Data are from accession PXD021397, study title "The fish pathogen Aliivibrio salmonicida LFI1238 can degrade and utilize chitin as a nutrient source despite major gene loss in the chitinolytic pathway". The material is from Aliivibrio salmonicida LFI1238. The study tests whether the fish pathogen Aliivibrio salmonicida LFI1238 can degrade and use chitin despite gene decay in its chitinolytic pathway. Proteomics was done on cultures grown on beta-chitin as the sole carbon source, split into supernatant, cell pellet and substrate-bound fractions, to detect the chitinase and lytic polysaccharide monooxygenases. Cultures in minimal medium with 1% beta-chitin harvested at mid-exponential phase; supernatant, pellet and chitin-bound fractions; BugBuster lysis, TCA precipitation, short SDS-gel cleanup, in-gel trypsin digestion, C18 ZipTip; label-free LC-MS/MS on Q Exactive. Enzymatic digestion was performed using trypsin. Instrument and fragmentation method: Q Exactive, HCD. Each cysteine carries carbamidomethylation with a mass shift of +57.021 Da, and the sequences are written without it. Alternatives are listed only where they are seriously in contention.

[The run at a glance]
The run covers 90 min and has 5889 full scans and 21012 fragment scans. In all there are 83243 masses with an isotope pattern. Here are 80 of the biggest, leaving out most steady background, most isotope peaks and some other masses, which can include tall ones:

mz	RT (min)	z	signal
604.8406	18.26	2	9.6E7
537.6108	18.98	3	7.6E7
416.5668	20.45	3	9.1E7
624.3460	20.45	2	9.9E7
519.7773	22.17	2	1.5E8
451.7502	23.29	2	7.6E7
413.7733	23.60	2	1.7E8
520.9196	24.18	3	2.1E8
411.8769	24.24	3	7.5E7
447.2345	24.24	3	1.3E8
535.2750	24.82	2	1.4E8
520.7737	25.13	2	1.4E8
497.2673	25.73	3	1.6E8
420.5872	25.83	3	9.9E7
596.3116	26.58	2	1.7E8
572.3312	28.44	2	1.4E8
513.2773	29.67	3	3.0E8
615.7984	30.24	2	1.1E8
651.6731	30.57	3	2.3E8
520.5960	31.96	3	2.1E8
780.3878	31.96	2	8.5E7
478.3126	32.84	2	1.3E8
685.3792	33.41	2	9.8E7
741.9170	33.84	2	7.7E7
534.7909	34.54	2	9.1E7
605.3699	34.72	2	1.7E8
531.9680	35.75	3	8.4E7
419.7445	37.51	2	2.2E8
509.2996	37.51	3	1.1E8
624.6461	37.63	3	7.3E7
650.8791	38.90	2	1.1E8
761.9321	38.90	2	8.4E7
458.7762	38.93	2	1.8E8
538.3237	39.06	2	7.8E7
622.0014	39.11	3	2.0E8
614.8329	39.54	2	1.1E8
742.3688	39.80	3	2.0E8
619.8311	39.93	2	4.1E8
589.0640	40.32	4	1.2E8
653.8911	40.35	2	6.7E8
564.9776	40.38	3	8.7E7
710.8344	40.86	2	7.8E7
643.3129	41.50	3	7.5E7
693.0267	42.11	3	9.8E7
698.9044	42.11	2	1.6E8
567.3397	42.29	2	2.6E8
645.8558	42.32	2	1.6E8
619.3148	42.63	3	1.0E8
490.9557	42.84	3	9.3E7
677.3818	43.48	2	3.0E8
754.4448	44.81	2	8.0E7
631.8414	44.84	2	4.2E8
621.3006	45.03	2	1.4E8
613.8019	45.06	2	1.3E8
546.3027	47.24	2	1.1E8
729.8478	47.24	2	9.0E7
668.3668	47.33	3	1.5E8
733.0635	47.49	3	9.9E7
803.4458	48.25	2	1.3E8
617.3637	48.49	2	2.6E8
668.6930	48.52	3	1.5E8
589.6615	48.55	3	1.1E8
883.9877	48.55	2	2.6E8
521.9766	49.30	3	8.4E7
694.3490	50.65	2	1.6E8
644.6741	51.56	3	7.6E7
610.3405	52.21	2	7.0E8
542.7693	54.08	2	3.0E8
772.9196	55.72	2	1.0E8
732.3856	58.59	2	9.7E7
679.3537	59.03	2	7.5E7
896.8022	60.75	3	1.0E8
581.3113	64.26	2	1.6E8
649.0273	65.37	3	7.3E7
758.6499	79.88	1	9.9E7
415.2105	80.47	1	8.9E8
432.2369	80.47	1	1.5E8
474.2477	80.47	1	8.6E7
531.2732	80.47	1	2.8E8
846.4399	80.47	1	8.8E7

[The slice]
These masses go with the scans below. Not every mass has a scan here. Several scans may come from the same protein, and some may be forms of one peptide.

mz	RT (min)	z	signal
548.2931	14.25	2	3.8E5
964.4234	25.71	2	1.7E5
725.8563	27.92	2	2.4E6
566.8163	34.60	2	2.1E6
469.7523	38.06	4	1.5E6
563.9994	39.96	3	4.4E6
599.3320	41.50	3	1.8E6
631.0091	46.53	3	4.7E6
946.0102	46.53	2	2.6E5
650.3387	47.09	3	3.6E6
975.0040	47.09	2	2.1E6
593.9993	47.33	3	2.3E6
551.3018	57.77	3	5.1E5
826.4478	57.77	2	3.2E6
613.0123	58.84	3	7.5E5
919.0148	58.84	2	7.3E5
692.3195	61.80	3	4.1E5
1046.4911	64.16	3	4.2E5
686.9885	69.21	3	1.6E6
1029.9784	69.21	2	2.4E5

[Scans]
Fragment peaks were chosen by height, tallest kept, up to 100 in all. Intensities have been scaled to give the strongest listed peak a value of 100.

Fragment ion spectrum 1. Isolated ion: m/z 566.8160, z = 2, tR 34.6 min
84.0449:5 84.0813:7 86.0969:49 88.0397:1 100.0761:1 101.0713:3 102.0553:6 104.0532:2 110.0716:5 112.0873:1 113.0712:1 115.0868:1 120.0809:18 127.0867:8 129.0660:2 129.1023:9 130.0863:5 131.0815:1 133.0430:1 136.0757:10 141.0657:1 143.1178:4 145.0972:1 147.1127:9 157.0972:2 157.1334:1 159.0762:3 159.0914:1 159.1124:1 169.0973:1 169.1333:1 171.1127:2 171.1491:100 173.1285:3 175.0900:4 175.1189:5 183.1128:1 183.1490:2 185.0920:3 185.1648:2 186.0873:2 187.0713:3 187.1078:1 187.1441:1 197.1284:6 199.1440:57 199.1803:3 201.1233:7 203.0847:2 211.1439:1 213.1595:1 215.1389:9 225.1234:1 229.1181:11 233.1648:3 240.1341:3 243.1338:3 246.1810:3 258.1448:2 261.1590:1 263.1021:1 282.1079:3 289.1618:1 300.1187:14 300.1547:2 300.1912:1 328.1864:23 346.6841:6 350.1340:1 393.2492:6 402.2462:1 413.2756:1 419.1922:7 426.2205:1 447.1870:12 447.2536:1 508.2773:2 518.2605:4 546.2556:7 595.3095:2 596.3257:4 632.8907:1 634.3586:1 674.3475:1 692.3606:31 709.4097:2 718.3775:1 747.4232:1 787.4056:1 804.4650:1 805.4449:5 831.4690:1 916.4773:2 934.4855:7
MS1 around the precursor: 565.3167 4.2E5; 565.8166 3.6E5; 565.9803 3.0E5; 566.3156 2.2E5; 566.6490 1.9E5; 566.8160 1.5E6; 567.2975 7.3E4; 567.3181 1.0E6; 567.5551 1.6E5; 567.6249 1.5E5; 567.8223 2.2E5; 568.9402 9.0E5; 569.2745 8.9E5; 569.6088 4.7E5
Match: VVEIPSDFVK [99%]
From: GMP synthase [glutamine-hydrolyzing] (guaA, B6EGZ6)
Identified fragments: 171.1491 (a2); 199.1440 (b2); 86.0969 (imm. L/I); 692.3606 (y6); 328.1864 (b3); 120.0809 (imm. F); 300.1187 (internal PSD); 447.1870 (internal PSDF); 229.1181 (internal VE); 215.1389 (internal EI-CO); 129.1023 (y1-H2O); 147.1127 (y1); 934.4855 (y8); 84.0813 (imm. K-NH3); 201.1233 (internal VE-CO); 546.2556 (internal PSDFV); 346.6841 (y6++); 102.0553 (imm. E); 393.2492 (y3); 805.4449 (y7); 84.0449 (imm. E-H2O); 130.0863 (y1-NH3); 246.1810 (y2); 185.0920 (internal PS); 243.1338 (internal EI); 282.1079 (internal PSD-H2O); 916.4773 (y8-H2O); 508.2773 (y4); 183.1490 (internal IP-CO); 157.0972 (internal PS-CO); 595.3095 (y5); 300.1912 (a3); 211.1439 (internal IP); 674.3475 (y6-H2O); 88.0397 (imm. D); 263.1021 (internal DF); 225.1234 (internal EI-H2O); 350.1340 (internal SDF)

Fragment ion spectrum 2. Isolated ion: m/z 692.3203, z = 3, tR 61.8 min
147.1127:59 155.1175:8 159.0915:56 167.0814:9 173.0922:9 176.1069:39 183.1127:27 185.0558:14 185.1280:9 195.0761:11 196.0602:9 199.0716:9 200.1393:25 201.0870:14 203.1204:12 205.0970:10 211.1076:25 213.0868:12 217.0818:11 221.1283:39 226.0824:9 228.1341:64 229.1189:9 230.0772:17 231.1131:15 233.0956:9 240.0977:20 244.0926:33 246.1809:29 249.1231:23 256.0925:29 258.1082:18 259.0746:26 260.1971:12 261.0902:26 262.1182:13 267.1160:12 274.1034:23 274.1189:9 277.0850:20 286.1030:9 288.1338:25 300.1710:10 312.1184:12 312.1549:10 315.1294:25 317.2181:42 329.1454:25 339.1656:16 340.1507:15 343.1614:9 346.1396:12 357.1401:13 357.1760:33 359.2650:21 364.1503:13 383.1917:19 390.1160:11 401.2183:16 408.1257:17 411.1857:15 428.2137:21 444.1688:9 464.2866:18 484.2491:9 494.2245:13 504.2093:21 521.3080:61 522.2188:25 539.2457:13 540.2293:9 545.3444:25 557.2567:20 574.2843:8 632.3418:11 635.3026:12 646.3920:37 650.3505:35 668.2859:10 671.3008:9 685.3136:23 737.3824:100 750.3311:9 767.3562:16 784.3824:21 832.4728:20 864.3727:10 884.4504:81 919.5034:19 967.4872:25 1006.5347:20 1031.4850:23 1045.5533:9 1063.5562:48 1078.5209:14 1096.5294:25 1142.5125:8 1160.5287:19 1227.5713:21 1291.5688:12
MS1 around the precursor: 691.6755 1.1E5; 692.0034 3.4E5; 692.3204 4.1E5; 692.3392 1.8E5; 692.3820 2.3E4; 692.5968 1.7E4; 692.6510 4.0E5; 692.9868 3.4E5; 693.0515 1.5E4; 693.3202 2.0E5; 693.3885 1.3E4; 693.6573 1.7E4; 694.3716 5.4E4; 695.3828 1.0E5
Match: LNEAEQVMEM[+15.9949]FSEGFGLK [99%]
From: GMP synthase [glutamine-hydrolyzing] (guaA, B6EGZ6)
Identified fragments: 737.3824 (y7); 884.4504 (y8); 228.1341 (b2); 521.3080 (y5); 147.1127 (y1); 317.2181 (y3); 650.3505 (y6); 357.1760 (b3); 256.0925 (internal SEG-H2O); 967.4872 (y9-CH4SO); 1096.5294 (y10-CH4SO); 200.1393 (a2); 211.1076 (b2-NH3); 315.1294 (internal NEA); 329.1454 (internal AEQ); 1031.4850 (y9); 685.3136 (b6); 274.1034 (internal SEG); 1227.5713 (y11-CH4SO); 428.2137 (b4); 784.3824 (b7); 557.2567 (b5); 1160.5287 (y10); 464.2866 (y4); 408.1257 (internal MEM[+15.9949]); 339.1656 (b3-H2O); 767.3562 (b7-NH3); 340.1507 (b3-NH3); 411.1857 (b4-NH3); 262.1182 (internal GFG); 539.2457 (b5-H2O); 260.1971 (y2); 1291.5688 (y11); 390.1160 (internal MEM[+15.9949]-H2O); 632.3418 (y6-H2O); 668.2859 (b6-NH3); 540.2293 (b5-NH3); 444.1688 (internal NEAE); 1142.5125 (y10-H2O)
Further peaks fit a co-eluting peptide: FTDSAINNFGSSWTWLVK (3+, m/z 691.67): 246.1809 (y2); 249.1231 (b2); 359.2650 (y3); 364.1503 (b3); 522.2188 (b5); 545.3444 (y4); 635.3026 (b6); 646.3920 (y5); 832.4728 (y6); 919.5034 (y7); 1006.5347 (y8); 1063.5562 (y9)

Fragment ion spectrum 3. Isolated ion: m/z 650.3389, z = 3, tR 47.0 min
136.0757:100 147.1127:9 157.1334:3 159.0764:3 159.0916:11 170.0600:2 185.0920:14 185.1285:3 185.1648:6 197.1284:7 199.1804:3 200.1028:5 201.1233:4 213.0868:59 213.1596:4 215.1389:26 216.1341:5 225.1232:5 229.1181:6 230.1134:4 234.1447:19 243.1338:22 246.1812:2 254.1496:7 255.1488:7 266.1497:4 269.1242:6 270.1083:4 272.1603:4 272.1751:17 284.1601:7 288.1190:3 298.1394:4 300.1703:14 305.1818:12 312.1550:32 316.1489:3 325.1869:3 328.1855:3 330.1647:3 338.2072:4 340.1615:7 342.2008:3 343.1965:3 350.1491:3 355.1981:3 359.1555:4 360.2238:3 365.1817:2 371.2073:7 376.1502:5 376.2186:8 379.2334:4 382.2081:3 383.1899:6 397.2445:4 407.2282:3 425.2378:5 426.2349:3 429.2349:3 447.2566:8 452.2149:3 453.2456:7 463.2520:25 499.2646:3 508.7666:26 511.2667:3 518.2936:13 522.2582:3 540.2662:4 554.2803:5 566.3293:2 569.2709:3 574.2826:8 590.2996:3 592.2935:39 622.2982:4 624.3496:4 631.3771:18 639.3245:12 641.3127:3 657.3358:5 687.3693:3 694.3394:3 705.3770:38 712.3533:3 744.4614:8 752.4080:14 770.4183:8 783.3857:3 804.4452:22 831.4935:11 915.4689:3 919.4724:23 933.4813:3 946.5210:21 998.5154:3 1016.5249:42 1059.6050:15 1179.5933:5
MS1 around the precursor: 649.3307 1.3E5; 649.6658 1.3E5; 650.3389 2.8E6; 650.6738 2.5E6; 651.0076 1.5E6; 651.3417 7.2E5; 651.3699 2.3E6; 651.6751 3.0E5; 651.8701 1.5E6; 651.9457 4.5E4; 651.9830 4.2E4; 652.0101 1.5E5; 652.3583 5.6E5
Match: WLAQGTIYPDVIESAASK [99%]
From: GMP synthase [glutamine-hydrolyzing] (guaA, B6EGZ6)
Identified fragments: 136.0757 (imm. Y); 213.0868 (internal PD); 1016.5249 (y10); 592.2935 (y6); 705.3770 (y7); 312.1550 (internal PDV); 508.7666 (y10++); 215.1389 (internal TI); 463.2520 (y5); 919.4724 (y9); 804.4452 (y8); 243.1338 (internal IE); 234.1447 (y2); 272.1751 (a2); 185.0920 (internal PD-CO); 300.1703 (b2); 752.4080 (b7-H2O); 639.3245 (b6-H2O); 305.1818 (y3); 159.0916 (imm. W); 147.1127 (y1); 376.2186 (y4); 574.2826 (y6-H2O); 770.4183 (b7); 197.1284 (internal TI-H2O); 371.2073 (b3); 254.1496 (internal GTI-H2O); 185.1648 (internal VI-CO); 1179.5933 (y11); 425.2378 (internal PDVI); 200.1028 (internal AQ); 657.3358 (b6); 216.1341 (y2-H2O); 376.1502 (internal YPD); 225.1232 (internal IE-H2O); 554.2803 (internal PDVIE); 270.1083 (internal ESA-H2O); 230.1134 (internal SAA); 359.1555 (internal ESAA); 213.1596 (internal VI); 272.1603 (internal GTI); 687.3693 (y7-H2O); 998.5154 (y10-H2O); 915.4689 (b8-H2O); 933.4813 (b8); 159.0764 (internal GT); 641.3127 (internal PDVIES); 288.1190 (internal ESA); 342.2008 (internal VIE); 590.2996 (y11++); 185.1285 (internal LA); 499.2646 (b4); 328.1855 (internal DVI); 157.1334 (internal LA-CO); 429.2349 (internal VIES); 330.1647 (internal IES)

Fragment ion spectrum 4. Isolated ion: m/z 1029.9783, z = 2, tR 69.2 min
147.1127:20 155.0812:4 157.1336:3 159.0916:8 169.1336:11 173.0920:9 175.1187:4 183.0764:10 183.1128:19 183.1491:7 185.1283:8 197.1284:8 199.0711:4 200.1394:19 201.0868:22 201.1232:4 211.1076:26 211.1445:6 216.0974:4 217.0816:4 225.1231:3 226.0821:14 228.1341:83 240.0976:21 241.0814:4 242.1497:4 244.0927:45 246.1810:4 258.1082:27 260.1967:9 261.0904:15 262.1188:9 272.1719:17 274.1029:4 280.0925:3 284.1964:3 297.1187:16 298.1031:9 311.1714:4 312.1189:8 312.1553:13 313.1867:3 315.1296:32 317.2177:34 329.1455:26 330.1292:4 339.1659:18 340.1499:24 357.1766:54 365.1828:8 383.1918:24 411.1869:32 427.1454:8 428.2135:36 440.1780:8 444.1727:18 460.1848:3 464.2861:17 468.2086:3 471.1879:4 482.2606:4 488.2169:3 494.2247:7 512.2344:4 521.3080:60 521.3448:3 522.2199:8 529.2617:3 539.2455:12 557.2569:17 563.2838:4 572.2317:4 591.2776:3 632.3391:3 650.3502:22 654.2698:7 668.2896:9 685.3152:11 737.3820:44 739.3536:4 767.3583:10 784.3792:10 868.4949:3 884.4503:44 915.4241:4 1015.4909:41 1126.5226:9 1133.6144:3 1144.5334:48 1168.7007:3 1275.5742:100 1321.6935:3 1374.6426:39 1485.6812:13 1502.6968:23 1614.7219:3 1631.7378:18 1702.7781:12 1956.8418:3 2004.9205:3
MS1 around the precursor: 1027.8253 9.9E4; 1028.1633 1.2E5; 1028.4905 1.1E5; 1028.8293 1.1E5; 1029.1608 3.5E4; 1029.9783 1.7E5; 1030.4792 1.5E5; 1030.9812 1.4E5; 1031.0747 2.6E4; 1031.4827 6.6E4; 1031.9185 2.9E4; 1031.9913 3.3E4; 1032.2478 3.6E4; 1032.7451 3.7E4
Relative to scan 2, the neutral mass is about 16.00 Da lighter. Shared peaks include scan 2's y1, y2, y3, y4, y5, y6, y7 and y8. Shifted by that mass: scan 2's y9 to 1015.4909, y10 to 1144.5334, y11 to 1275.5742.
Match: LNEAEQVMEMFSEGFGLK [99%]
From: GMP synthase [glutamine-hydrolyzing] (guaA, B6EGZ6)
Identified fragments: 1275.5742 (y11); 228.1341 (b2); 521.3080 (y5); 357.1766 (b3); 1144.5334 (y10); 244.0927 (internal NE); 737.3820 (y7); 884.4503 (y8); 1015.4909 (y9); 1374.6426 (y12); 428.2135 (b4); 317.2177 (y3); 411.1869 (b4-NH3); 315.1296 (internal NEA); 258.1082 (internal EQ); 211.1076 (b2-NH3); 329.1455 (internal AEQ); 340.1499 (b3-NH3); 1502.6968 (y13); 201.0868 (internal EA); 650.3502 (y6); 240.0976 (internal EQ-H2O); 147.1127 (y1); 200.1394 (a2); 339.1659 (b3-H2O); 1631.7378 (y14); 444.1727 (internal NEAE); 557.2569 (b5); 464.2861 (y4); 297.1187 (internal NEA-H2O); 261.0904 (internal ME); 226.0821 (internal NE-H2O); 1485.6812 (y13-NH3); 539.2455 (b5-H2O); 1702.7781 (y15); 685.3152 (b6); 183.0764 (internal EA-H2O); 767.3583 (b7-NH3); 784.3792 (b7); 668.2896 (b6-NH3); 262.1188 (internal GFG); 173.0920 (internal EA-CO); 1126.5226 (y10-H2O); 260.1967 (y2); 312.1189 (internal EAE-H2O); 915.4241 (b8); 216.0974 (internal NE-CO); 199.0711 (internal SE-H2O); 330.1292 (internal EAE); 217.0816 (internal SE); 274.1029 (internal SEG); 1614.7219 (y14-NH3); 632.3391 (y6-H2O); 488.2169 (internal EQVM); 529.2617 (a5)

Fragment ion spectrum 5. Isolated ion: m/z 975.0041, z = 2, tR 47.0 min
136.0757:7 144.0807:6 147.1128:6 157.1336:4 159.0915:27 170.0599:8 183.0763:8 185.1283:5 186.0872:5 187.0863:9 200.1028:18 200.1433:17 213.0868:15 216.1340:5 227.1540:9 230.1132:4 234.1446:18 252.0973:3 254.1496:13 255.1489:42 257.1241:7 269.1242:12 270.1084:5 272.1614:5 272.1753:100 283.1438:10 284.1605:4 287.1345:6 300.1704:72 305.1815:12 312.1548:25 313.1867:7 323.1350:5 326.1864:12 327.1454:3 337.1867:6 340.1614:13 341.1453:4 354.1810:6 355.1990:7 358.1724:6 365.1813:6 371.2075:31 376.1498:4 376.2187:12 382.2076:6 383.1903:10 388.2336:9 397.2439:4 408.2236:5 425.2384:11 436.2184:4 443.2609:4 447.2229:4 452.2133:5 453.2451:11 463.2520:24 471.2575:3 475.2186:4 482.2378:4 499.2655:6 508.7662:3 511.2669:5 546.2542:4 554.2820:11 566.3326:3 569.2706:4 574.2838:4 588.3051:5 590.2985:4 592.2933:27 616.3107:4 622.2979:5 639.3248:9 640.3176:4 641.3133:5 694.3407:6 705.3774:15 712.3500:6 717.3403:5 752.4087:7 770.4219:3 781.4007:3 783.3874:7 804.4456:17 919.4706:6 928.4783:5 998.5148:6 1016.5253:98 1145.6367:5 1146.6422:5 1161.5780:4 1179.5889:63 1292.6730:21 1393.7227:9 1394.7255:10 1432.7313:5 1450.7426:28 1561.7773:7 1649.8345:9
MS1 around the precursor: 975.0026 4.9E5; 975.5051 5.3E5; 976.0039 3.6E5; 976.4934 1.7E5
The same neutral mass as scan 3, at another charge and at about the same time. Recurring here: that scan's y6, y7, y8, y9, y10, y10++, y11 and y11++.
Match: WLAQGTIYPDVIESAASK [99%]
From: GMP synthase [glutamine-hydrolyzing] (guaA, B6EGZ6)
Identified fragments: 272.1753 (a2); 1016.5253 (y10); 300.1704 (b2); 1179.5889 (y11); 371.2075 (b3); 1450.7426 (y14); 159.0915 (imm. W); 592.2933 (y6); 312.1548 (internal PDV); 463.2520 (y5); 1292.6730 (y12); 234.1446 (y2); 200.1028 (internal AQ); 804.4456 (y8); 213.0868 (internal PD); 705.3774 (y7); 254.1496 (internal GTI-H2O); 305.1815 (y3); 376.2187 (y4); 269.1242 (internal QGT-H2O); 425.2384 (internal PDVI); 554.2820 (internal PDVIE); 1394.7255 (y13 isotope); 1649.8345 (y16); 1393.7227 (y13); 639.3248 (b6-H2O); 136.0757 (imm. Y); 313.1867 (internal LAQ); 257.1241 (internal AQG); 1561.7773 (y15-NH3); 752.4087 (b7-H2O); 998.5148 (y10-H2O); 287.1345 (internal QGT); 919.4706 (y9); 499.2655 (b4); 147.1128 (y1); 358.1724 (internal AQGT); 186.0872 (internal QG); 1432.7313 (y14-H2O); 216.1340 (y2-H2O); 185.1283 (internal LA); 272.1614 (internal GTI); 641.3133 (internal PDVIES); 230.1132 (internal SAA); 574.2838 (y6-H2O); 376.1498 (internal YPD); 1161.5780 (y11-H2O); 475.2186 (internal YPDV); 590.2985 (y11++); 157.1336 (internal LA-CO); 482.2378 (b4-NH3); 508.7662 (y10++); 770.4219 (b7)

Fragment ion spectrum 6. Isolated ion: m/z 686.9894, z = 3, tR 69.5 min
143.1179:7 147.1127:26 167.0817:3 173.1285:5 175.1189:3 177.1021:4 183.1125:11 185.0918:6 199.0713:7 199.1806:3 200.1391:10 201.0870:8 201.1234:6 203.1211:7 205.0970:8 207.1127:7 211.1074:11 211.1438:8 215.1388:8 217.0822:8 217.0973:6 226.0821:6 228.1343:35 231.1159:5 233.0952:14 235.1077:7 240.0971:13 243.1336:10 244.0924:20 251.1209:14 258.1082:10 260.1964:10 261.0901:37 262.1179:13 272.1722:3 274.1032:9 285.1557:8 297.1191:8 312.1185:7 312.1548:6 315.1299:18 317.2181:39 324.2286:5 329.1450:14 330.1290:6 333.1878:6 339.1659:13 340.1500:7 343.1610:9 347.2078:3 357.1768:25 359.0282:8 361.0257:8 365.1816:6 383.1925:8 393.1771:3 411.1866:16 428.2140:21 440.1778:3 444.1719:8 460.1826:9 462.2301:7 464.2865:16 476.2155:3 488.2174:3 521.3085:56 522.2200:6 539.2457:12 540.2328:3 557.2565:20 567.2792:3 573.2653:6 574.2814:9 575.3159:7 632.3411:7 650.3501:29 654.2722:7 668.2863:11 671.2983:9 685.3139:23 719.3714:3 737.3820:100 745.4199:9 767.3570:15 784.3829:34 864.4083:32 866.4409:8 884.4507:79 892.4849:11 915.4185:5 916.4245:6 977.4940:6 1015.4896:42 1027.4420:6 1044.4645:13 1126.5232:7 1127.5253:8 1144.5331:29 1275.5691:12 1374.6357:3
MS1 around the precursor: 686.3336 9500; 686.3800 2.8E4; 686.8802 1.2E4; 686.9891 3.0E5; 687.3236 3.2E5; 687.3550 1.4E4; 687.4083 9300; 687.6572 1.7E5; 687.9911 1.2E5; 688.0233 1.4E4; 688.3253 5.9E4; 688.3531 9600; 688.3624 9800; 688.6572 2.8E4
Same neutral mass as scan 4, in a different charge state and at about the same time. The peaks in common include scan 4's y5, y6, y7, y8, y9, y10, y11 and y12.
Match: LNEAEQVMEMFSEGFGLK [99%]
From: GMP synthase [glutamine-hydrolyzing] (guaA, B6EGZ6)
Identified fragments: 737.3820 (y7); 884.4507 (y8); 521.3085 (y5); 1015.4896 (y9); 317.2181 (y3); 261.0901 (internal ME); 228.1343 (b2); 784.3829 (b7); 1144.5331 (y10); 650.3501 (y6); 147.1127 (y1); 357.1768 (b3); 685.3139 (b6); 428.2140 (b4); 557.2565 (b5); 244.0924 (internal NE); 315.1299 (internal NEA); 464.2865 (y4); 411.1866 (b4-NH3); 767.3570 (b7-NH3); 329.1450 (internal AEQ); 233.0952 (internal ME-CO); 240.0971 (internal EQ-H2O); 1044.4645 (b9); 339.1659 (b3-H2O); 262.1179 (internal GFG); 539.2457 (b5-H2O); 1275.5691 (y11); 211.1074 (b2-NH3); 668.2863 (b6-NH3); 200.1391 (a2); 260.1964 (y2); 258.1082 (internal EQ); 274.1032 (internal SEG); 201.0870 (internal EA); 444.1719 (internal NEAE); 205.0970 (internal GF); 217.0822 (internal SE); 866.4409 (y8-H2O); 1127.5253 (y10-H2O isotope); 297.1191 (internal NEA-H2O); 632.3411 (y6-H2O); 1126.5232 (y10-H2O); 203.1211 (internal VM-CO); 207.1127 (internal FS-CO); 199.0713 (internal SE-H2O); 312.1185 (internal EAE-H2O); 235.1077 (internal FS); 340.1500 (b3-NH3); 330.1290 (internal EAE); 1027.4420 (b9-NH3); 217.0973 (internal FS-H2O); 226.0821 (internal NE-H2O); 916.4245 (b8 isotope); 915.4185 (b8); 231.1159 (internal VM); 177.1021 (internal GF-CO); 1374.6357 (y12); 719.3714 (y7-H2O); 488.2174 (internal EQVM); 540.2328 (b5-NH3)

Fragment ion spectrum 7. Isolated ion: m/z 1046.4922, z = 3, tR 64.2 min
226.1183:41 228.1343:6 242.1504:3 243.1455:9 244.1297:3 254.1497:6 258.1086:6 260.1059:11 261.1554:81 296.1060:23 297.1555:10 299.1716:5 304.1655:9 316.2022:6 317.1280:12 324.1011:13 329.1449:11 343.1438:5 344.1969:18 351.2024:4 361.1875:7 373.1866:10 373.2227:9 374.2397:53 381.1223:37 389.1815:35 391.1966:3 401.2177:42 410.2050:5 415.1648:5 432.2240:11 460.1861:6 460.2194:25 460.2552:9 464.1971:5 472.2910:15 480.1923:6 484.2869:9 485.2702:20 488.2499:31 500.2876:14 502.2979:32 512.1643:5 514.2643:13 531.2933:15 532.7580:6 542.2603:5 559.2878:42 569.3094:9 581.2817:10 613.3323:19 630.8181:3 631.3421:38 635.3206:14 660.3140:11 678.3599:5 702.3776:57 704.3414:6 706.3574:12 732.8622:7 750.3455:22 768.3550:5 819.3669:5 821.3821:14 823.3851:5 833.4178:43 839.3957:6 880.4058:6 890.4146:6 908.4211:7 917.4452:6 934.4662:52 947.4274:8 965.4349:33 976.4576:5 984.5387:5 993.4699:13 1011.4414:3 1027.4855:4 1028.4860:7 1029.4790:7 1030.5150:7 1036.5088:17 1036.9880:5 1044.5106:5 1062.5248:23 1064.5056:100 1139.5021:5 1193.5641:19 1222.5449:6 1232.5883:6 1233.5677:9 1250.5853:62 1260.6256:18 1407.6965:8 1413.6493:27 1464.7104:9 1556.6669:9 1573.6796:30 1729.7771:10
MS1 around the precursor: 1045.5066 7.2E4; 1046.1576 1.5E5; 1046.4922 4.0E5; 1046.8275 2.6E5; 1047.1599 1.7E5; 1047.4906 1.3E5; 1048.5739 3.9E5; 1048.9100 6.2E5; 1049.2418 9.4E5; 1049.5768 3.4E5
Match: APQYVFDSGVPVFGVCYGMQTMAEQLGGK at M+1 [99%]
From: GMP synthase [glutamine-hydrolyzing] (guaA, B6EGZ6)
Identified fragments: 1064.5056 (b10); 261.1554 (y3); 1250.5853 (y12); 702.3776 (y7); 374.2397 (y4); 934.4662 (y9); 833.4178 (y8); 401.2177 (internal PVFG); 559.2878 (b5); 226.1183 (internal PQ); 631.3421 (y6); 381.1223 (internal CYG); 389.1815 (internal PQY); 965.4349 (b9); 502.2979 (y5); 488.2499 (internal PQYV); 1573.6796 (y14); 1413.6493 (y13); 460.2194 (b4); 1062.5248 (y10); 296.1060 (internal CY-CO); 750.3455 (internal PQYVFD); 485.2702 (y5-NH3); 613.3323 (y6-H2O); 1193.5641 (y11); 1260.6256 (b12); 344.1969 (internal PVF); 1036.5088 (a10); 531.2933 (a5); 500.2876 (internal PVFGV); 635.3206 (internal PQYVF); 821.3821 (b7); 324.1011 (internal CY); 317.1280 (internal GVC); 706.3574 (b6); 260.1059 (internal VC); 432.2240 (a4); 329.1449 (internal AEQ); 660.3140 (internal PVFGVC); 1729.7771 (y16); 297.1555 (b3); 304.1655 (internal VFG); 1464.7104 (b14); 243.1455 (y3-H2O); 1556.6669 (y14-NH3); 1233.5677 (y12-NH3); 947.4274 (b9-H2O); 1407.6965 (b13); 908.4211 (b8); 480.1923 (internal GVCY); 460.1861 (internal MAEQ); 254.1497 (internal GVP); 258.1086 (internal EQ); 917.4452 (y9-NH3); 228.1343 (internal LGG); 1044.5106 (y10-H2O); 410.2050 (internal YVF); 512.1643 (internal CYGM); 678.3599 (a6); 1036.9880 (y19++); 299.1716 (internal QLG); 464.1971 (internal FGVC); 542.2603 (b5-NH3); 244.1297 (y3-NH3); 391.1966 (internal QYV); 242.1504 (internal QL)

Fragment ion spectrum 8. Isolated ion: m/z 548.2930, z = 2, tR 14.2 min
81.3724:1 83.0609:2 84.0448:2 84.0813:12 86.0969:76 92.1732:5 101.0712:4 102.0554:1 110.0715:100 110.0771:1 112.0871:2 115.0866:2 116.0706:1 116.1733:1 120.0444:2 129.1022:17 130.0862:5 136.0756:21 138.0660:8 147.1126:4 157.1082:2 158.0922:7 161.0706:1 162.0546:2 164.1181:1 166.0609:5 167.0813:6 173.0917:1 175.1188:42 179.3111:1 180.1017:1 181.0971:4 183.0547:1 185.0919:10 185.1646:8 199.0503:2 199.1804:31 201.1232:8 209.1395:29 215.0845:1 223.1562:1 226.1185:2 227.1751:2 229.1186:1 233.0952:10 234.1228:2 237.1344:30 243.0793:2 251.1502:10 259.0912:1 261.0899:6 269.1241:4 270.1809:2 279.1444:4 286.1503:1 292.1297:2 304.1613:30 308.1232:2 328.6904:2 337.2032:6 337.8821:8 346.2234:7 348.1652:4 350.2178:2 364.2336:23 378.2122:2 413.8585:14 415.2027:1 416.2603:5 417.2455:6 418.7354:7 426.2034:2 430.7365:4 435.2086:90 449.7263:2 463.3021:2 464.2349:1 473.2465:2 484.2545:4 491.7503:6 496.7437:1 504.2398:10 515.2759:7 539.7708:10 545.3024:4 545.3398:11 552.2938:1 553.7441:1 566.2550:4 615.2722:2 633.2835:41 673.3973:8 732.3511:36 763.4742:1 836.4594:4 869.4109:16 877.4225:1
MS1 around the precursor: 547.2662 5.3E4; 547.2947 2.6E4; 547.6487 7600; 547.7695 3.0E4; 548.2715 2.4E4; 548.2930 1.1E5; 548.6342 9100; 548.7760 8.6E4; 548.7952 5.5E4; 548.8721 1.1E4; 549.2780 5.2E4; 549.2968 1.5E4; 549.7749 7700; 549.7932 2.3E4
Match: IIHVEAEER [99%]
From: GMP synthase [glutamine-hydrolyzing] (guaA, B6EGZ6)
Identified fragments: 110.0715 (imm. H); 435.2086 (y7++); 86.0969 (imm. L/I); 175.1188 (y1); 633.2835 (y5); 732.3511 (y6); 199.1804 (a2); 304.1613 (y2); 237.1344 (internal HV); 209.1395 (internal HV-CO); 364.2336 (b3); 869.4109 (y7); 251.1502 (internal IH); 504.2398 (y4); 201.1232 (internal VE-CO); 346.2234 (b3-H2O); 158.0922 (y1-NH3); 491.7503 (y8++); 112.0871 (imm. R-NH3); 227.1751 (b2); 615.2722 (y5-H2O); 463.3021 (b4); 157.1082 (y1-H2O); 84.0448 (imm. E-H2O); 350.2178 (internal IHV); 426.2034 (y7-H2O++); 286.1503 (y2-H2O); 229.1186 (internal VE); 223.1562 (internal IH-CO); 102.0554 (imm. E); 259.0912 (internal EE)
Further peaks fit a co-eluting peptide: EMYQKLER (2+, m/z 548.78): 261.0899 (b2); 417.2455 (y3); 545.3398 (y4); 673.3973 (y5); 836.4594 (y6)

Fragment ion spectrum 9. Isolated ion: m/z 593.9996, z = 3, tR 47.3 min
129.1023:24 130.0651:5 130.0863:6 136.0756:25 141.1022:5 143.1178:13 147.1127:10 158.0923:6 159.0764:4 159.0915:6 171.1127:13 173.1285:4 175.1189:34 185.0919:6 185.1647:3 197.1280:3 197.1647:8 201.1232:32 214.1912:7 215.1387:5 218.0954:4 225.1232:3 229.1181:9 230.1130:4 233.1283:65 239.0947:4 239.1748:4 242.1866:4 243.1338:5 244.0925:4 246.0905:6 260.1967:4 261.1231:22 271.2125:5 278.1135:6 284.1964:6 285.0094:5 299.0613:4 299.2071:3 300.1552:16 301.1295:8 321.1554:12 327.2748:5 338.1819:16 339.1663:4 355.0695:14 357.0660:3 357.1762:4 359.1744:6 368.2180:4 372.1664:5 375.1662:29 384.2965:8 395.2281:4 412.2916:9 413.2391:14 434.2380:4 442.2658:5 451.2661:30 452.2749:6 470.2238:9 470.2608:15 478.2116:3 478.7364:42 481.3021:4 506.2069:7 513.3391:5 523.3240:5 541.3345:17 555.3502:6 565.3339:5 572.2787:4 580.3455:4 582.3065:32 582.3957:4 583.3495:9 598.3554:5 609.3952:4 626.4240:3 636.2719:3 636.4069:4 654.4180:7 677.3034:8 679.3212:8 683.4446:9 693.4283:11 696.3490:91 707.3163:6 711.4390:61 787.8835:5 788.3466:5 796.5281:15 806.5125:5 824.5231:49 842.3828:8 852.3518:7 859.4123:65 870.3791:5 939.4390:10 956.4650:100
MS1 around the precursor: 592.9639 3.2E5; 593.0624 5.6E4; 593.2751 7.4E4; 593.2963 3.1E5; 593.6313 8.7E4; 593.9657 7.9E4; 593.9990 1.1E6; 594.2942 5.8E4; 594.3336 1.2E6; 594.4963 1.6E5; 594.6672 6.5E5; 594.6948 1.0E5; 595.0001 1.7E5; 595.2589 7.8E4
Match: KIGLELGLPYNMLYR [99%]
From: GMP synthase [glutamine-hydrolyzing] (guaA, B6EGZ6)
Identified fragments: 956.4650 (y7); 696.3490 (y5); 859.4123 (y6); 233.1283 (internal PY-CO); 711.4390 (b7); 824.5231 (b8); 478.7364 (y7++); 175.1189 (y1); 582.3065 (y4); 451.2661 (y3); 375.1662 (internal PYN); 136.0756 (imm. Y); 261.1231 (internal PY); 541.3345 (b5); 338.1819 (y2); 300.1552 (internal GLE); 796.5281 (a8); 413.2391 (internal IGLE); 171.1127 (internal IG); 143.1178 (internal IG-CO); 321.1554 (y2-NH3); 693.4283 (b7-H2O); 939.4390 (y7-NH3); 470.2238 (y7-NH3++); 683.4446 (a7); 412.2916 (b4); 384.2965 (a4); 842.3828 (y6-NH3); 679.3212 (y5-NH3); 214.1912 (a2); 654.4180 (b6); 506.2069 (internal PYNM); 158.0923 (y1-NH3); 246.0905 (internal NM); 278.1135 (internal YN); 359.1744 (internal NML); 284.1964 (internal IGL); 243.1338 (internal LE); 141.1022 (b3-H2O++); 215.1387 (internal LE-CO); 523.3240 (b5-H2O); 271.2125 (a3); 806.5125 (b8-H2O); 513.3391 (a5); 434.2380 (y3-NH3); 242.1866 (b2); 636.4069 (b6-H2O); 218.0954 (internal NM-CO); 626.4240 (a6); 299.2071 (b3); 225.1232 (internal LE-H2O)

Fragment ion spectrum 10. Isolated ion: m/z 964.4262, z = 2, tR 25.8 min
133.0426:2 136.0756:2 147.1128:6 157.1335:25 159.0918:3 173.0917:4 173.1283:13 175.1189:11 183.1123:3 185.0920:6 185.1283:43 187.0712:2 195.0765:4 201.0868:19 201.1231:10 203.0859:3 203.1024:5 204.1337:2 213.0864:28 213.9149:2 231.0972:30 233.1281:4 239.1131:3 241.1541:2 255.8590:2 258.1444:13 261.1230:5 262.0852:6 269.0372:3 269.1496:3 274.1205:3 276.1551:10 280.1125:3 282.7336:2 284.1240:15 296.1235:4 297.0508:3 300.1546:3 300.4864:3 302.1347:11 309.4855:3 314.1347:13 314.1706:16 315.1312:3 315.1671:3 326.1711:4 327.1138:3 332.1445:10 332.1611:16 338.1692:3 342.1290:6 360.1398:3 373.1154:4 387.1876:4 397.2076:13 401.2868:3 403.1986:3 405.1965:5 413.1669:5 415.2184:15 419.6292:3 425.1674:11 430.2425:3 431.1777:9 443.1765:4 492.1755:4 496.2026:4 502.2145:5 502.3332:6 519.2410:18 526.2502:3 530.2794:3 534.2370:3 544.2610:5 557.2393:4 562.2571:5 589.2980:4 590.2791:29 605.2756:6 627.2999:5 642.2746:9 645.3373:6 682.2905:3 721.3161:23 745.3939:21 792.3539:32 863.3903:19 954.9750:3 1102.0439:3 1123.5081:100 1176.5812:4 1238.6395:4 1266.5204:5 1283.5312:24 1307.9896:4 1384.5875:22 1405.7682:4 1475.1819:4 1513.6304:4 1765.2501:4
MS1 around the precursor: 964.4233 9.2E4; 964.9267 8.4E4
Match: IAETETCPYAAMANEEK [99%]
From: GMP synthase [glutamine-hydrolyzing] (guaA, B6EGZ6)
Identified fragments: 1123.5081 (y10); 185.1283 (b2); 792.3539 (y7); 231.0972 (internal ET); 590.2791 (y5); 213.0864 (internal ET-H2O); 157.1335 (a2); 1283.5312 (y11); 721.3161 (y6); 1384.5875 (y12); 863.3903 (y8); 201.0868 (internal AE); 519.2410 (y4); 314.1706 (b3); 332.1611 (internal PYA); 284.1240 (internal AET-H2O); 415.2184 (b4); 258.1444 (y2-H2O); 314.1347 (internal TET-H2O); 397.2076 (b4-H2O); 302.1347 (internal AET); 276.1551 (y2); 332.1445 (internal TET); 431.1777 (internal AETE); 642.2746 (y11++); 147.1128 (y1); 262.0852 (internal TC); 342.1290 (internal ETE-H2O); 605.2756 (internal PYAAMA); 203.1024 (internal ET-CO); 1266.5204 (y11-NH3); 627.2999 (b6-H2O); 261.1230 (internal PY); 405.1965 (y3); 502.2145 (y4-NH3); 544.2610 (b5); 562.2571 (y10++); 233.1281 (internal PY-CO); 1513.6304 (y13); 387.1876 (y3-H2O); 492.1755 (internal TETC); 173.0917 (internal AE-CO); 526.2502 (b5-H2O); 534.2370 (internal PYAAM); 403.1986 (internal PYAA); 274.1205 (internal AAM); 315.1312 (internal ANE); 203.0859 (internal AM); 360.1398 (internal ETE); 136.0756 (imm. Y); 133.0426 (imm. C(cam))

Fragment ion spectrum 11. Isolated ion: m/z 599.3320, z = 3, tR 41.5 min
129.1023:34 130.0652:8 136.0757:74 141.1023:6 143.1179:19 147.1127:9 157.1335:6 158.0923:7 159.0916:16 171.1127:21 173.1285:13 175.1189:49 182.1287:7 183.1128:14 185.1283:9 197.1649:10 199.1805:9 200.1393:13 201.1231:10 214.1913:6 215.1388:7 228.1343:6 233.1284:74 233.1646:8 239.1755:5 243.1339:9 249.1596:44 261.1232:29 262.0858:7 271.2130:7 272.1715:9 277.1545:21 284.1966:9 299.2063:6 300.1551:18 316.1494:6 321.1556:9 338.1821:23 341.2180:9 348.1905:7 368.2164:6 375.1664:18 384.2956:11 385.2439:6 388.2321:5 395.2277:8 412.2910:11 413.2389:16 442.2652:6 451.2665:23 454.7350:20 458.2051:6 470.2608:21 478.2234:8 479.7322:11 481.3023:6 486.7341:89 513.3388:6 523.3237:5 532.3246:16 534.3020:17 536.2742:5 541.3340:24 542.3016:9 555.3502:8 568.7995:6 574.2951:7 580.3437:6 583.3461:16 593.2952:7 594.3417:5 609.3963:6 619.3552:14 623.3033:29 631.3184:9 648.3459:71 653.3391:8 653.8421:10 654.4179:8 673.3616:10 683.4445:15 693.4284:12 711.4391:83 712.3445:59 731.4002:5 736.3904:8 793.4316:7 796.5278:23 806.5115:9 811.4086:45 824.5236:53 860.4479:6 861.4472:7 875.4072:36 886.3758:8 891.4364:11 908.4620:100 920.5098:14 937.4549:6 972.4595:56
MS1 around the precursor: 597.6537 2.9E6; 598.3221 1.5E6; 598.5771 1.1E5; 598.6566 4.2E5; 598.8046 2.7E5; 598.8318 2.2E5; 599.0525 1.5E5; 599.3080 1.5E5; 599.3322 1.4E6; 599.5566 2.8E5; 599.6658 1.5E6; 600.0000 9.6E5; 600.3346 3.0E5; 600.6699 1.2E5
Compared with scan 9, the neutral mass is about 16.00 Da heavier. Shared peaks include scan 9's b4, b5, b6, b7, b8, y1, y2 and y3. Moved by the same mass, divided by the ion's charge: scan 9's y5 to 712.3445, y6 to 875.4072, y7 to 972.4595, y7++ to 486.7341.
Match: KIGLELGLPYNM[+15.9949]LYR [99%]
From: GMP synthase [glutamine-hydrolyzing] (guaA, B6EGZ6)
Identified fragments: 908.4620 (y7-CH4SO); 486.7341 (y7++); 711.4391 (b7); 136.0757 (imm. Y); 648.3459 (y5-CH4SO); 712.3445 (y5); 972.4595 (y7); 824.5236 (b8); 175.1189 (y1); 811.4086 (y6-CH4SO); 875.4072 (y6); 541.3340 (b5); 451.2665 (y3); 796.5278 (a8); 338.1821 (y2); 454.7350 (y7-CH4SO++); 375.1664 (internal PYN); 300.1551 (internal GLE); 534.3020 (y4-CH4SO); 413.2389 (internal IGLE); 683.4445 (a7); 693.4284 (b7-H2O); 384.2956 (a4); 412.2910 (b4); 673.3616 (b12++); 284.1966 (internal IGL); 806.5115 (b8-H2O); 321.1556 (y2-NH3); 478.2234 (y7-NH3++); 654.4179 (b6); 158.0923 (y1-NH3); 271.2130 (a3); 141.1023 (b3-H2O++); 299.2063 (b3); 513.3388 (a5); 214.1913 (a2); 523.3237 (b5-H2O)
Further peaks fit a co-eluting peptide: YLALLPYTDK (2+, m/z 598.83): 147.1127 (y1); 277.1545 (b2); 348.1905 (b3); 623.3033 (y5); 736.3904 (y6); 920.5098 (y8)

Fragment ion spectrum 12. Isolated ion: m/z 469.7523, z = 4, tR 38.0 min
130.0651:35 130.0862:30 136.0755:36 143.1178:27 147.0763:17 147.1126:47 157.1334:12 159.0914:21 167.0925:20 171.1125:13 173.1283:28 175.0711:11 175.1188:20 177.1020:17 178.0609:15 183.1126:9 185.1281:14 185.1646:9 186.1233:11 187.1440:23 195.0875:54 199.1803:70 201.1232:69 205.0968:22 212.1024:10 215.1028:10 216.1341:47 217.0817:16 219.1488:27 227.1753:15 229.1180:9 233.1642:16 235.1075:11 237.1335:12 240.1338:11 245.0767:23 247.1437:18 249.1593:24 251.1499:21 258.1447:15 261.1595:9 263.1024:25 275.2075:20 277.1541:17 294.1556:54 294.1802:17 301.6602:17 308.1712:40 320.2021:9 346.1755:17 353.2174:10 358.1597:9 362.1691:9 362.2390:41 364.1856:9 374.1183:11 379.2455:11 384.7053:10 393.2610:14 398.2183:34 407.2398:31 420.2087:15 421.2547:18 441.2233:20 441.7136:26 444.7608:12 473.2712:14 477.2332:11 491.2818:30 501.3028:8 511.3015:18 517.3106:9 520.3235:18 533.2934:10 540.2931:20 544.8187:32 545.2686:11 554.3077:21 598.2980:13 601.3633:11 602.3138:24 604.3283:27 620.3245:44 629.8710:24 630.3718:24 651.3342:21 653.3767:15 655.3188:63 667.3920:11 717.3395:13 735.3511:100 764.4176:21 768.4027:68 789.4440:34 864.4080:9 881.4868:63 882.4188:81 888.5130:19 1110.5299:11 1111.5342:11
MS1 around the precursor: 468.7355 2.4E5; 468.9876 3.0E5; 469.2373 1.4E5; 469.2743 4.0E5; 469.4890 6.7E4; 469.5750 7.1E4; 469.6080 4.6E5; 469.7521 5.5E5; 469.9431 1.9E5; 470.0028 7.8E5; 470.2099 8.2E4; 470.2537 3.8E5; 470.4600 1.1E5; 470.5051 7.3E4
Match: IIGHVFVDIFDEESKK [99%]
From: GMP synthase [glutamine-hydrolyzing] (guaA, B6EGZ6)
Identified fragments: 735.3511 (y6); 882.4188 (y7); 199.1803 (a2); 881.4868 (b8); 294.1556 (internal GHV); 147.1126 (y1); 620.3245 (y5); 362.2390 (y3); 308.1712 (internal IGH); 407.2398 (internal IGHV); 491.2818 (y4); 130.0862 (y1-NH3); 441.7136 (y7++); 602.3138 (y5-H2O); 441.2233 (internal GHVF); 275.2075 (y2); 520.3235 (b5); 421.2547 (b4); 301.6602 (y5-H2O++); 227.1753 (b2); 473.2712 (y4-H2O); 393.2610 (a4); 717.3395 (y6-H2O); 374.1183 (internal DEE); 667.3920 (b6); 1111.5342 (y9 isotope); 1110.5299 (y9); 362.1691 (internal FVD); 864.4080 (y7-H2O)

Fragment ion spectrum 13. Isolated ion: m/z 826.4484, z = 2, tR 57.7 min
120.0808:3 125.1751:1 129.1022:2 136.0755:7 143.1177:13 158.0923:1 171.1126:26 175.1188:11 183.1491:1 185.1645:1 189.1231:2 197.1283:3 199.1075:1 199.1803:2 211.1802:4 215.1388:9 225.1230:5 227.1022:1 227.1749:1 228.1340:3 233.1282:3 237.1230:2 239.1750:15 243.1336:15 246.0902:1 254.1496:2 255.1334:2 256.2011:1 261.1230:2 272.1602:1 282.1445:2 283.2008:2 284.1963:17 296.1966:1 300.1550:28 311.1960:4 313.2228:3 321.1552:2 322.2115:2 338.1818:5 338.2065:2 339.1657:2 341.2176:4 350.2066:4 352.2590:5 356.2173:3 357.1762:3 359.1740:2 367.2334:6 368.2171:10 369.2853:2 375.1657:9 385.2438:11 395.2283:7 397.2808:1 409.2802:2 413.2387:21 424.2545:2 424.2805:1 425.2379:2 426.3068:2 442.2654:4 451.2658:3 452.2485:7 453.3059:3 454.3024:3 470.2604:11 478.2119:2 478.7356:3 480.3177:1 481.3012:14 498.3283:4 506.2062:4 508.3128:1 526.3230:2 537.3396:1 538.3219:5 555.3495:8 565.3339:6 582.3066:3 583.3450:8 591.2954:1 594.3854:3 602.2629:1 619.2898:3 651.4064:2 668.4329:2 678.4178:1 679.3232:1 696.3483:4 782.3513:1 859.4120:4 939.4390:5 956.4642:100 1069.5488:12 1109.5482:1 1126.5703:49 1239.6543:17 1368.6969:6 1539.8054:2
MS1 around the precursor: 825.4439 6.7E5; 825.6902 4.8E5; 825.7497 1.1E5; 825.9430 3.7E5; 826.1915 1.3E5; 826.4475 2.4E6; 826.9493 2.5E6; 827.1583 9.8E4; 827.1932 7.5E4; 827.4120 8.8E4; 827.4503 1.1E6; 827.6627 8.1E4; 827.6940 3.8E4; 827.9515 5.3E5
Against scan 9, this peptide measures about 128.09 Da lighter. Recurring here: scan 9's y1, y2, y3, y4, y5, y6, y7 and y7++. Shifted by that mass: that scan's b3 to 171.1126 (b2 here), b4 to 284.1963 (b3 here), b5 to 413.2387 (b4 here), b6 to 526.3230 (b5 here), b7 to 583.3450 (b6 here).
Match: IGLELGLPYNMLYR [99%]
From: GMP synthase [glutamine-hydrolyzing] (guaA, B6EGZ6)
Identified fragments: 956.4642 (y7); 1126.5703 (y9); 300.1550 (internal GLE); 171.1126 (b2); 413.2387 (b4); 284.1963 (b3); 1239.6543 (y10); 243.1336 (internal LE); 143.1177 (a2); 1069.5488 (y8); 175.1188 (y1); 385.2438 (a4); 375.1657 (internal PYN); 215.1388 (internal LE-CO); 583.3450 (b6); 555.3495 (a6); 395.2283 (b4-H2O); 136.0755 (imm. Y); 565.3339 (b6-H2O); 1368.6969 (y11); 225.1230 (internal LE-H2O); 338.1818 (y2); 939.4390 (y7-NH3); 498.3283 (a5); 506.2062 (internal PYNM); 696.3483 (y5); 859.4120 (y6); 233.1282 (internal PY-CO); 451.2658 (y3); 478.7356 (y7++); 356.2173 (internal LEL); 619.2898 (internal PYNML); 582.3066 (y4); 261.1230 (internal PY); 282.1445 (internal GLE-H2O); 338.2065 (internal LEL-H2O); 526.3230 (b5); 321.1552 (y2-NH3); 359.1740 (internal NML); 678.4178 (b7-H2O); 508.3128 (b5-H2O); 679.3232 (y5-NH3); 1109.5482 (y9-NH3); 158.0923 (y1-NH3); 246.0902 (internal NM); 256.2011 (a3); 782.3513 (internal PYNMLY)

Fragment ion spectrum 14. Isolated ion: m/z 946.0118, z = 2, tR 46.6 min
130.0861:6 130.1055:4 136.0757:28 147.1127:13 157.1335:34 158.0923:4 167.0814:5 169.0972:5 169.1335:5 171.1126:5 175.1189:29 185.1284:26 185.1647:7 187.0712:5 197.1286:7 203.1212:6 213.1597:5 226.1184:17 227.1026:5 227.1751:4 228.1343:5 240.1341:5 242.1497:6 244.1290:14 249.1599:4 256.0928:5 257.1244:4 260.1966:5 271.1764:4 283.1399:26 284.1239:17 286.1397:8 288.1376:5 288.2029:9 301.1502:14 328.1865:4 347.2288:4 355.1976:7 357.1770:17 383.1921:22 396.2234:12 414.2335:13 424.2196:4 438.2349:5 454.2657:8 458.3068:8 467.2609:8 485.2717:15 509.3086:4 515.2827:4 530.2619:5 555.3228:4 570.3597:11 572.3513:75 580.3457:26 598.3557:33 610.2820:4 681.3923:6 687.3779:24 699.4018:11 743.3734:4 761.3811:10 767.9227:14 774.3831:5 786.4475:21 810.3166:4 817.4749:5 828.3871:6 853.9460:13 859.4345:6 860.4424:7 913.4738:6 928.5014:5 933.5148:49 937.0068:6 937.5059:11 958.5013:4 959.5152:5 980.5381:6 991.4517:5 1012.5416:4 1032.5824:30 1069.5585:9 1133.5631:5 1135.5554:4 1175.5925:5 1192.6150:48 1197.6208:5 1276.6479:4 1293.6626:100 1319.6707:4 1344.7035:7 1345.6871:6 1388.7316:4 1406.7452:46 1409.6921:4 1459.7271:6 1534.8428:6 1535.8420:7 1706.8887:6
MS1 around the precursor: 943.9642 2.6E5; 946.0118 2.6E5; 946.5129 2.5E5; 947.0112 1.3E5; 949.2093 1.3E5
Match: AIGDKLTCVFVDNGLLR [99%]
From: GMP synthase [glutamine-hydrolyzing] (guaA, B6EGZ6)
Identified fragments: 1293.6626 (y11); 572.3513 (y5); 933.5148 (y8); 1192.6150 (y10); 1406.7452 (y12); 157.1335 (a2); 598.3557 (b6); 1032.5824 (y9); 175.1189 (y1); 580.3457 (b6-H2O); 185.1284 (b2); 687.3779 (y6); 786.4475 (y7); 357.1770 (b4); 485.2717 (b5); 767.9227 (y13++); 244.1290 (internal DK); 301.1502 (internal GDK); 853.9460 (y15++); 414.2335 (internal IGDK); 699.4018 (b7); 570.3597 (a6); 937.5059 (prec-H2O++ isotope); 288.2029 (y2); 467.2609 (y8++); 286.1397 (internal IGD); 458.3068 (y4); 1535.8420 (y13 isotope); 681.3923 (b7-H2O); 1706.8887 (y15); 242.1497 (b3); 1534.8428 (y13); 937.0068 (prec-H2O++); 859.4345 (b8); 171.1126 (internal IG); 1175.5925 (y10-NH3); 555.3228 (y5-NH3); 271.1764 (y2-NH3); 1388.7316 (y12-H2O); 958.5013 (b9); 158.0923 (y1-NH3); 1319.6707 (b12); 227.1751 (internal LL)

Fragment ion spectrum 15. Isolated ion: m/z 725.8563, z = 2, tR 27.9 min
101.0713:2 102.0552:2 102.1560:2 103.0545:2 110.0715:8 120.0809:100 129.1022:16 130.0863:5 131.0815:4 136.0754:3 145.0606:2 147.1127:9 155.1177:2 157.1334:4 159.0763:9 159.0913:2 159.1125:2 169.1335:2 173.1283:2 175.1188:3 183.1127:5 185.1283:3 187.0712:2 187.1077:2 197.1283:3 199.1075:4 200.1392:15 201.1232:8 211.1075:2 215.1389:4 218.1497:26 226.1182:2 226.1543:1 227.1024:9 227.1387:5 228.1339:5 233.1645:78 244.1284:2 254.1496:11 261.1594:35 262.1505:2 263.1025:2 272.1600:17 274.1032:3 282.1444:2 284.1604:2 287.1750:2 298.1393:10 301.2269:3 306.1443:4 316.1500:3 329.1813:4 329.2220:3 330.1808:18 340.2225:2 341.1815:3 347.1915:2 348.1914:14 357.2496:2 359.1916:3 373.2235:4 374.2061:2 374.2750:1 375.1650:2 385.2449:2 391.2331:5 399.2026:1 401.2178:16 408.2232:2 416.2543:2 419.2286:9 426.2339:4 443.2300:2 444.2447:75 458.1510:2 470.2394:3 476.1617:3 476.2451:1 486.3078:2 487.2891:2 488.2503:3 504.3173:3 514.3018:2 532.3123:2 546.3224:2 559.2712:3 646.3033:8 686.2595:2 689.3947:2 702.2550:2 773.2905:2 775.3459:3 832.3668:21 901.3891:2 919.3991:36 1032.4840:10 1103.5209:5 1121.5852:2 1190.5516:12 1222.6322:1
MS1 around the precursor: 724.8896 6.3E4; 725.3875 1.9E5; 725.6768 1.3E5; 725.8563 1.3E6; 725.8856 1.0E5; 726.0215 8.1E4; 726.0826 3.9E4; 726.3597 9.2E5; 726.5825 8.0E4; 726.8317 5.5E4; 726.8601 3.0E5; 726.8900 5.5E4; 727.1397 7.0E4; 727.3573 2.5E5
Match: FLSALSGESDPEAK [99%]
From: GMP synthase [glutamine-hydrolyzing] (guaA, B6EGZ6)
Identified fragments: 120.0809 (imm. F); 233.1645 (a2); 444.2447 (y4); 919.3991 (y9); 261.1594 (b2); 218.1497 (y2); 832.3668 (y8); 330.1808 (b3-H2O); 272.1600 (internal LSA); 129.1022 (y1-H2O); 401.2178 (b4-H2O); 200.1392 (y2-H2O); 348.1914 (b3); 1190.5516 (y12); 254.1496 (internal LSA-H2O); 1032.4840 (y10); 298.1393 (internal PEA); 227.1024 (internal PE); 159.0763 (internal SA); 419.2286 (b4); 147.1127 (y1); 201.1232 (y2-NH3); 646.3033 (y6); 130.0863 (y1-NH3); 1103.5209 (y11); 391.2331 (a4); 131.0815 (internal SA-CO); 199.1075 (internal PE-CO); 426.2339 (y4-H2O); 157.1334 (internal AL-CO); 329.1813 (y3-H2O); 185.1283 (internal AL); 559.2712 (y5); 775.3459 (y7); 504.3173 (a5); 359.1916 (internal SALS); 274.1032 (internal SGE); 102.0552 (imm. E); 901.3891 (y9-H2O); 385.2449 (internal LSAL); 532.3123 (b5); 347.1915 (y3); 187.0712 (internal GE); 514.3018 (b5-H2O); 145.0606 (internal SG)

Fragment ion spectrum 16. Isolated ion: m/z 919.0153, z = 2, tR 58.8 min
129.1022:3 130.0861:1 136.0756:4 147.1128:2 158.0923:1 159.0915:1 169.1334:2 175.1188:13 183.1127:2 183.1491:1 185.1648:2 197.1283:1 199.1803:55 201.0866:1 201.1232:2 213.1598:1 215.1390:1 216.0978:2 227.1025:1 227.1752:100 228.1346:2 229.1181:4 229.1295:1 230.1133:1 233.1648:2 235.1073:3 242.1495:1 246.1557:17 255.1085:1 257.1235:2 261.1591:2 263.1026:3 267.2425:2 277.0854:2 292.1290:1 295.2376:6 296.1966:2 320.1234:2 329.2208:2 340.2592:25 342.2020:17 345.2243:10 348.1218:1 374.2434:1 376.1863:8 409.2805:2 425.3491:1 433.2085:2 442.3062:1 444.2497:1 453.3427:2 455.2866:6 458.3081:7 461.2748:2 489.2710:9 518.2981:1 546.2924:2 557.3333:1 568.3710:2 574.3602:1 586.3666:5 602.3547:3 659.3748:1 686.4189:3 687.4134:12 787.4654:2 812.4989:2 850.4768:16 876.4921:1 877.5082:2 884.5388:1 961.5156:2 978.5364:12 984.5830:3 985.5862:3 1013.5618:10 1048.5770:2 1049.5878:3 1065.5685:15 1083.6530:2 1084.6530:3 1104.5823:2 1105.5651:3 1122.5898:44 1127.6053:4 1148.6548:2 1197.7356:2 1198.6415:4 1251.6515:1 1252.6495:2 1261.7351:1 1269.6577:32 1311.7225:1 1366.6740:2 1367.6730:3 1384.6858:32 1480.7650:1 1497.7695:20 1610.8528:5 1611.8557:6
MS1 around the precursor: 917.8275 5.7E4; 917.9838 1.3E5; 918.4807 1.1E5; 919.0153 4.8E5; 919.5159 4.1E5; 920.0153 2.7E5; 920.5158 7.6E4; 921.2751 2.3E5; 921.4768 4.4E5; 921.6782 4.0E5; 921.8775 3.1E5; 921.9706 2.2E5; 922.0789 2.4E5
Match: ILILDFGSQYTQLVAR [99%]
From: GMP synthase [glutamine-hydrolyzing] (guaA, B6EGZ6)
Identified fragments: 227.1752 (b2); 199.1803 (a2); 1122.5898 (y10); 1269.6577 (y11); 1384.6858 (y12); 340.2592 (b3); 1497.7695 (y13); 342.2020 (internal ILD); 246.1557 (y2); 850.4768 (y7); 1065.5685 (y9); 175.1188 (y1); 687.4134 (y6); 978.5364 (y8); 345.2243 (y3); 489.2710 (internal ILDF); 376.1863 (internal LDF); 458.3081 (y4); 1611.8557 (y14 isotope); 455.2866 (internal LILD); 586.3666 (y5); 1610.8528 (y14); 136.0756 (imm. Y); 229.1181 (internal LD); 235.1073 (internal DF-CO); 263.1026 (internal DF); 1105.5651 (y10-NH3); 1367.6730 (y12-H2O isotope); 433.2085 (internal LDFG); 568.3710 (b5); 320.1234 (internal DFG); 1366.6740 (y12-H2O); 201.1232 (internal LD-CO); 1104.5823 (y10-H2O); 1252.6495 (b11 isotope); 961.5156 (y8-NH3); 453.3427 (b4); 216.0978 (internal SQ); 185.1648 (internal LV-CO); 213.1598 (internal LV); 292.1290 (internal QY); 229.1295 (y2-NH3); 1251.6515 (b11); 425.3491 (a4); 242.1495 (internal QL); 158.0923 (y1-NH3); 230.1133 (internal TQ)

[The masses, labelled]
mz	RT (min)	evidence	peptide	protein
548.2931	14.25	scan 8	IIHVEAEER	guaA
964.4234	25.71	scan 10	IAETETCPYAAMANEEK	guaA
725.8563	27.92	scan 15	FLSALSGESDPEAK	guaA
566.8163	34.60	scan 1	VVEIPSDFVK	guaA
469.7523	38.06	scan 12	IIGHVFVDIFDEESKK	guaA
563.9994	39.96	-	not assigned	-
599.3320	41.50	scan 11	KIGLELGLPYNM[+15.9949]LYR	guaA
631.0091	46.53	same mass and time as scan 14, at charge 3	AIGDKLTCVFVDNGLLR	guaA
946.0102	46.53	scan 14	AIGDKLTCVFVDNGLLR	guaA
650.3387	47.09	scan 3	WLAQGTIYPDVIESAASK	guaA
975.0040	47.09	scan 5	WLAQGTIYPDVIESAASK	guaA
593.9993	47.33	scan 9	KIGLELGLPYNMLYR	guaA
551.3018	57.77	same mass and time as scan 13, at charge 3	IGLELGLPYNMLYR	guaA
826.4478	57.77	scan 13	IGLELGLPYNMLYR	guaA
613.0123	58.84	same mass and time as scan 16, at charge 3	ILILDFGSQYTQLVAR	guaA
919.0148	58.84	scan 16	ILILDFGSQYTQLVAR	guaA
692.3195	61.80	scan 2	LNEAEQVMEM[+15.9949]FSEGFGLK	guaA
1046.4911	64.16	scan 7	APQYVFDSGVPVFGVCYGMQTMAEQLGGK at M+1	guaA
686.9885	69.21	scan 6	LNEAEQVMEMFSEGFGLK	guaA
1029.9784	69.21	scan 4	LNEAEQVMEMFSEGFGLK	guaA

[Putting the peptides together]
- Scans 1, 2, 3, 4, 5, 6, 7, 8, 9, 10, 11, 12, 13, 14, 15 and 16: 12 peptides of GMP synthase [glutamine-hydrolyzing] (guaA, B6EGZ6). These scans cover residues 10-25, 71-99, 139-165, 242-299, 302-317, 323-340 and 378-392 of its 517 residues.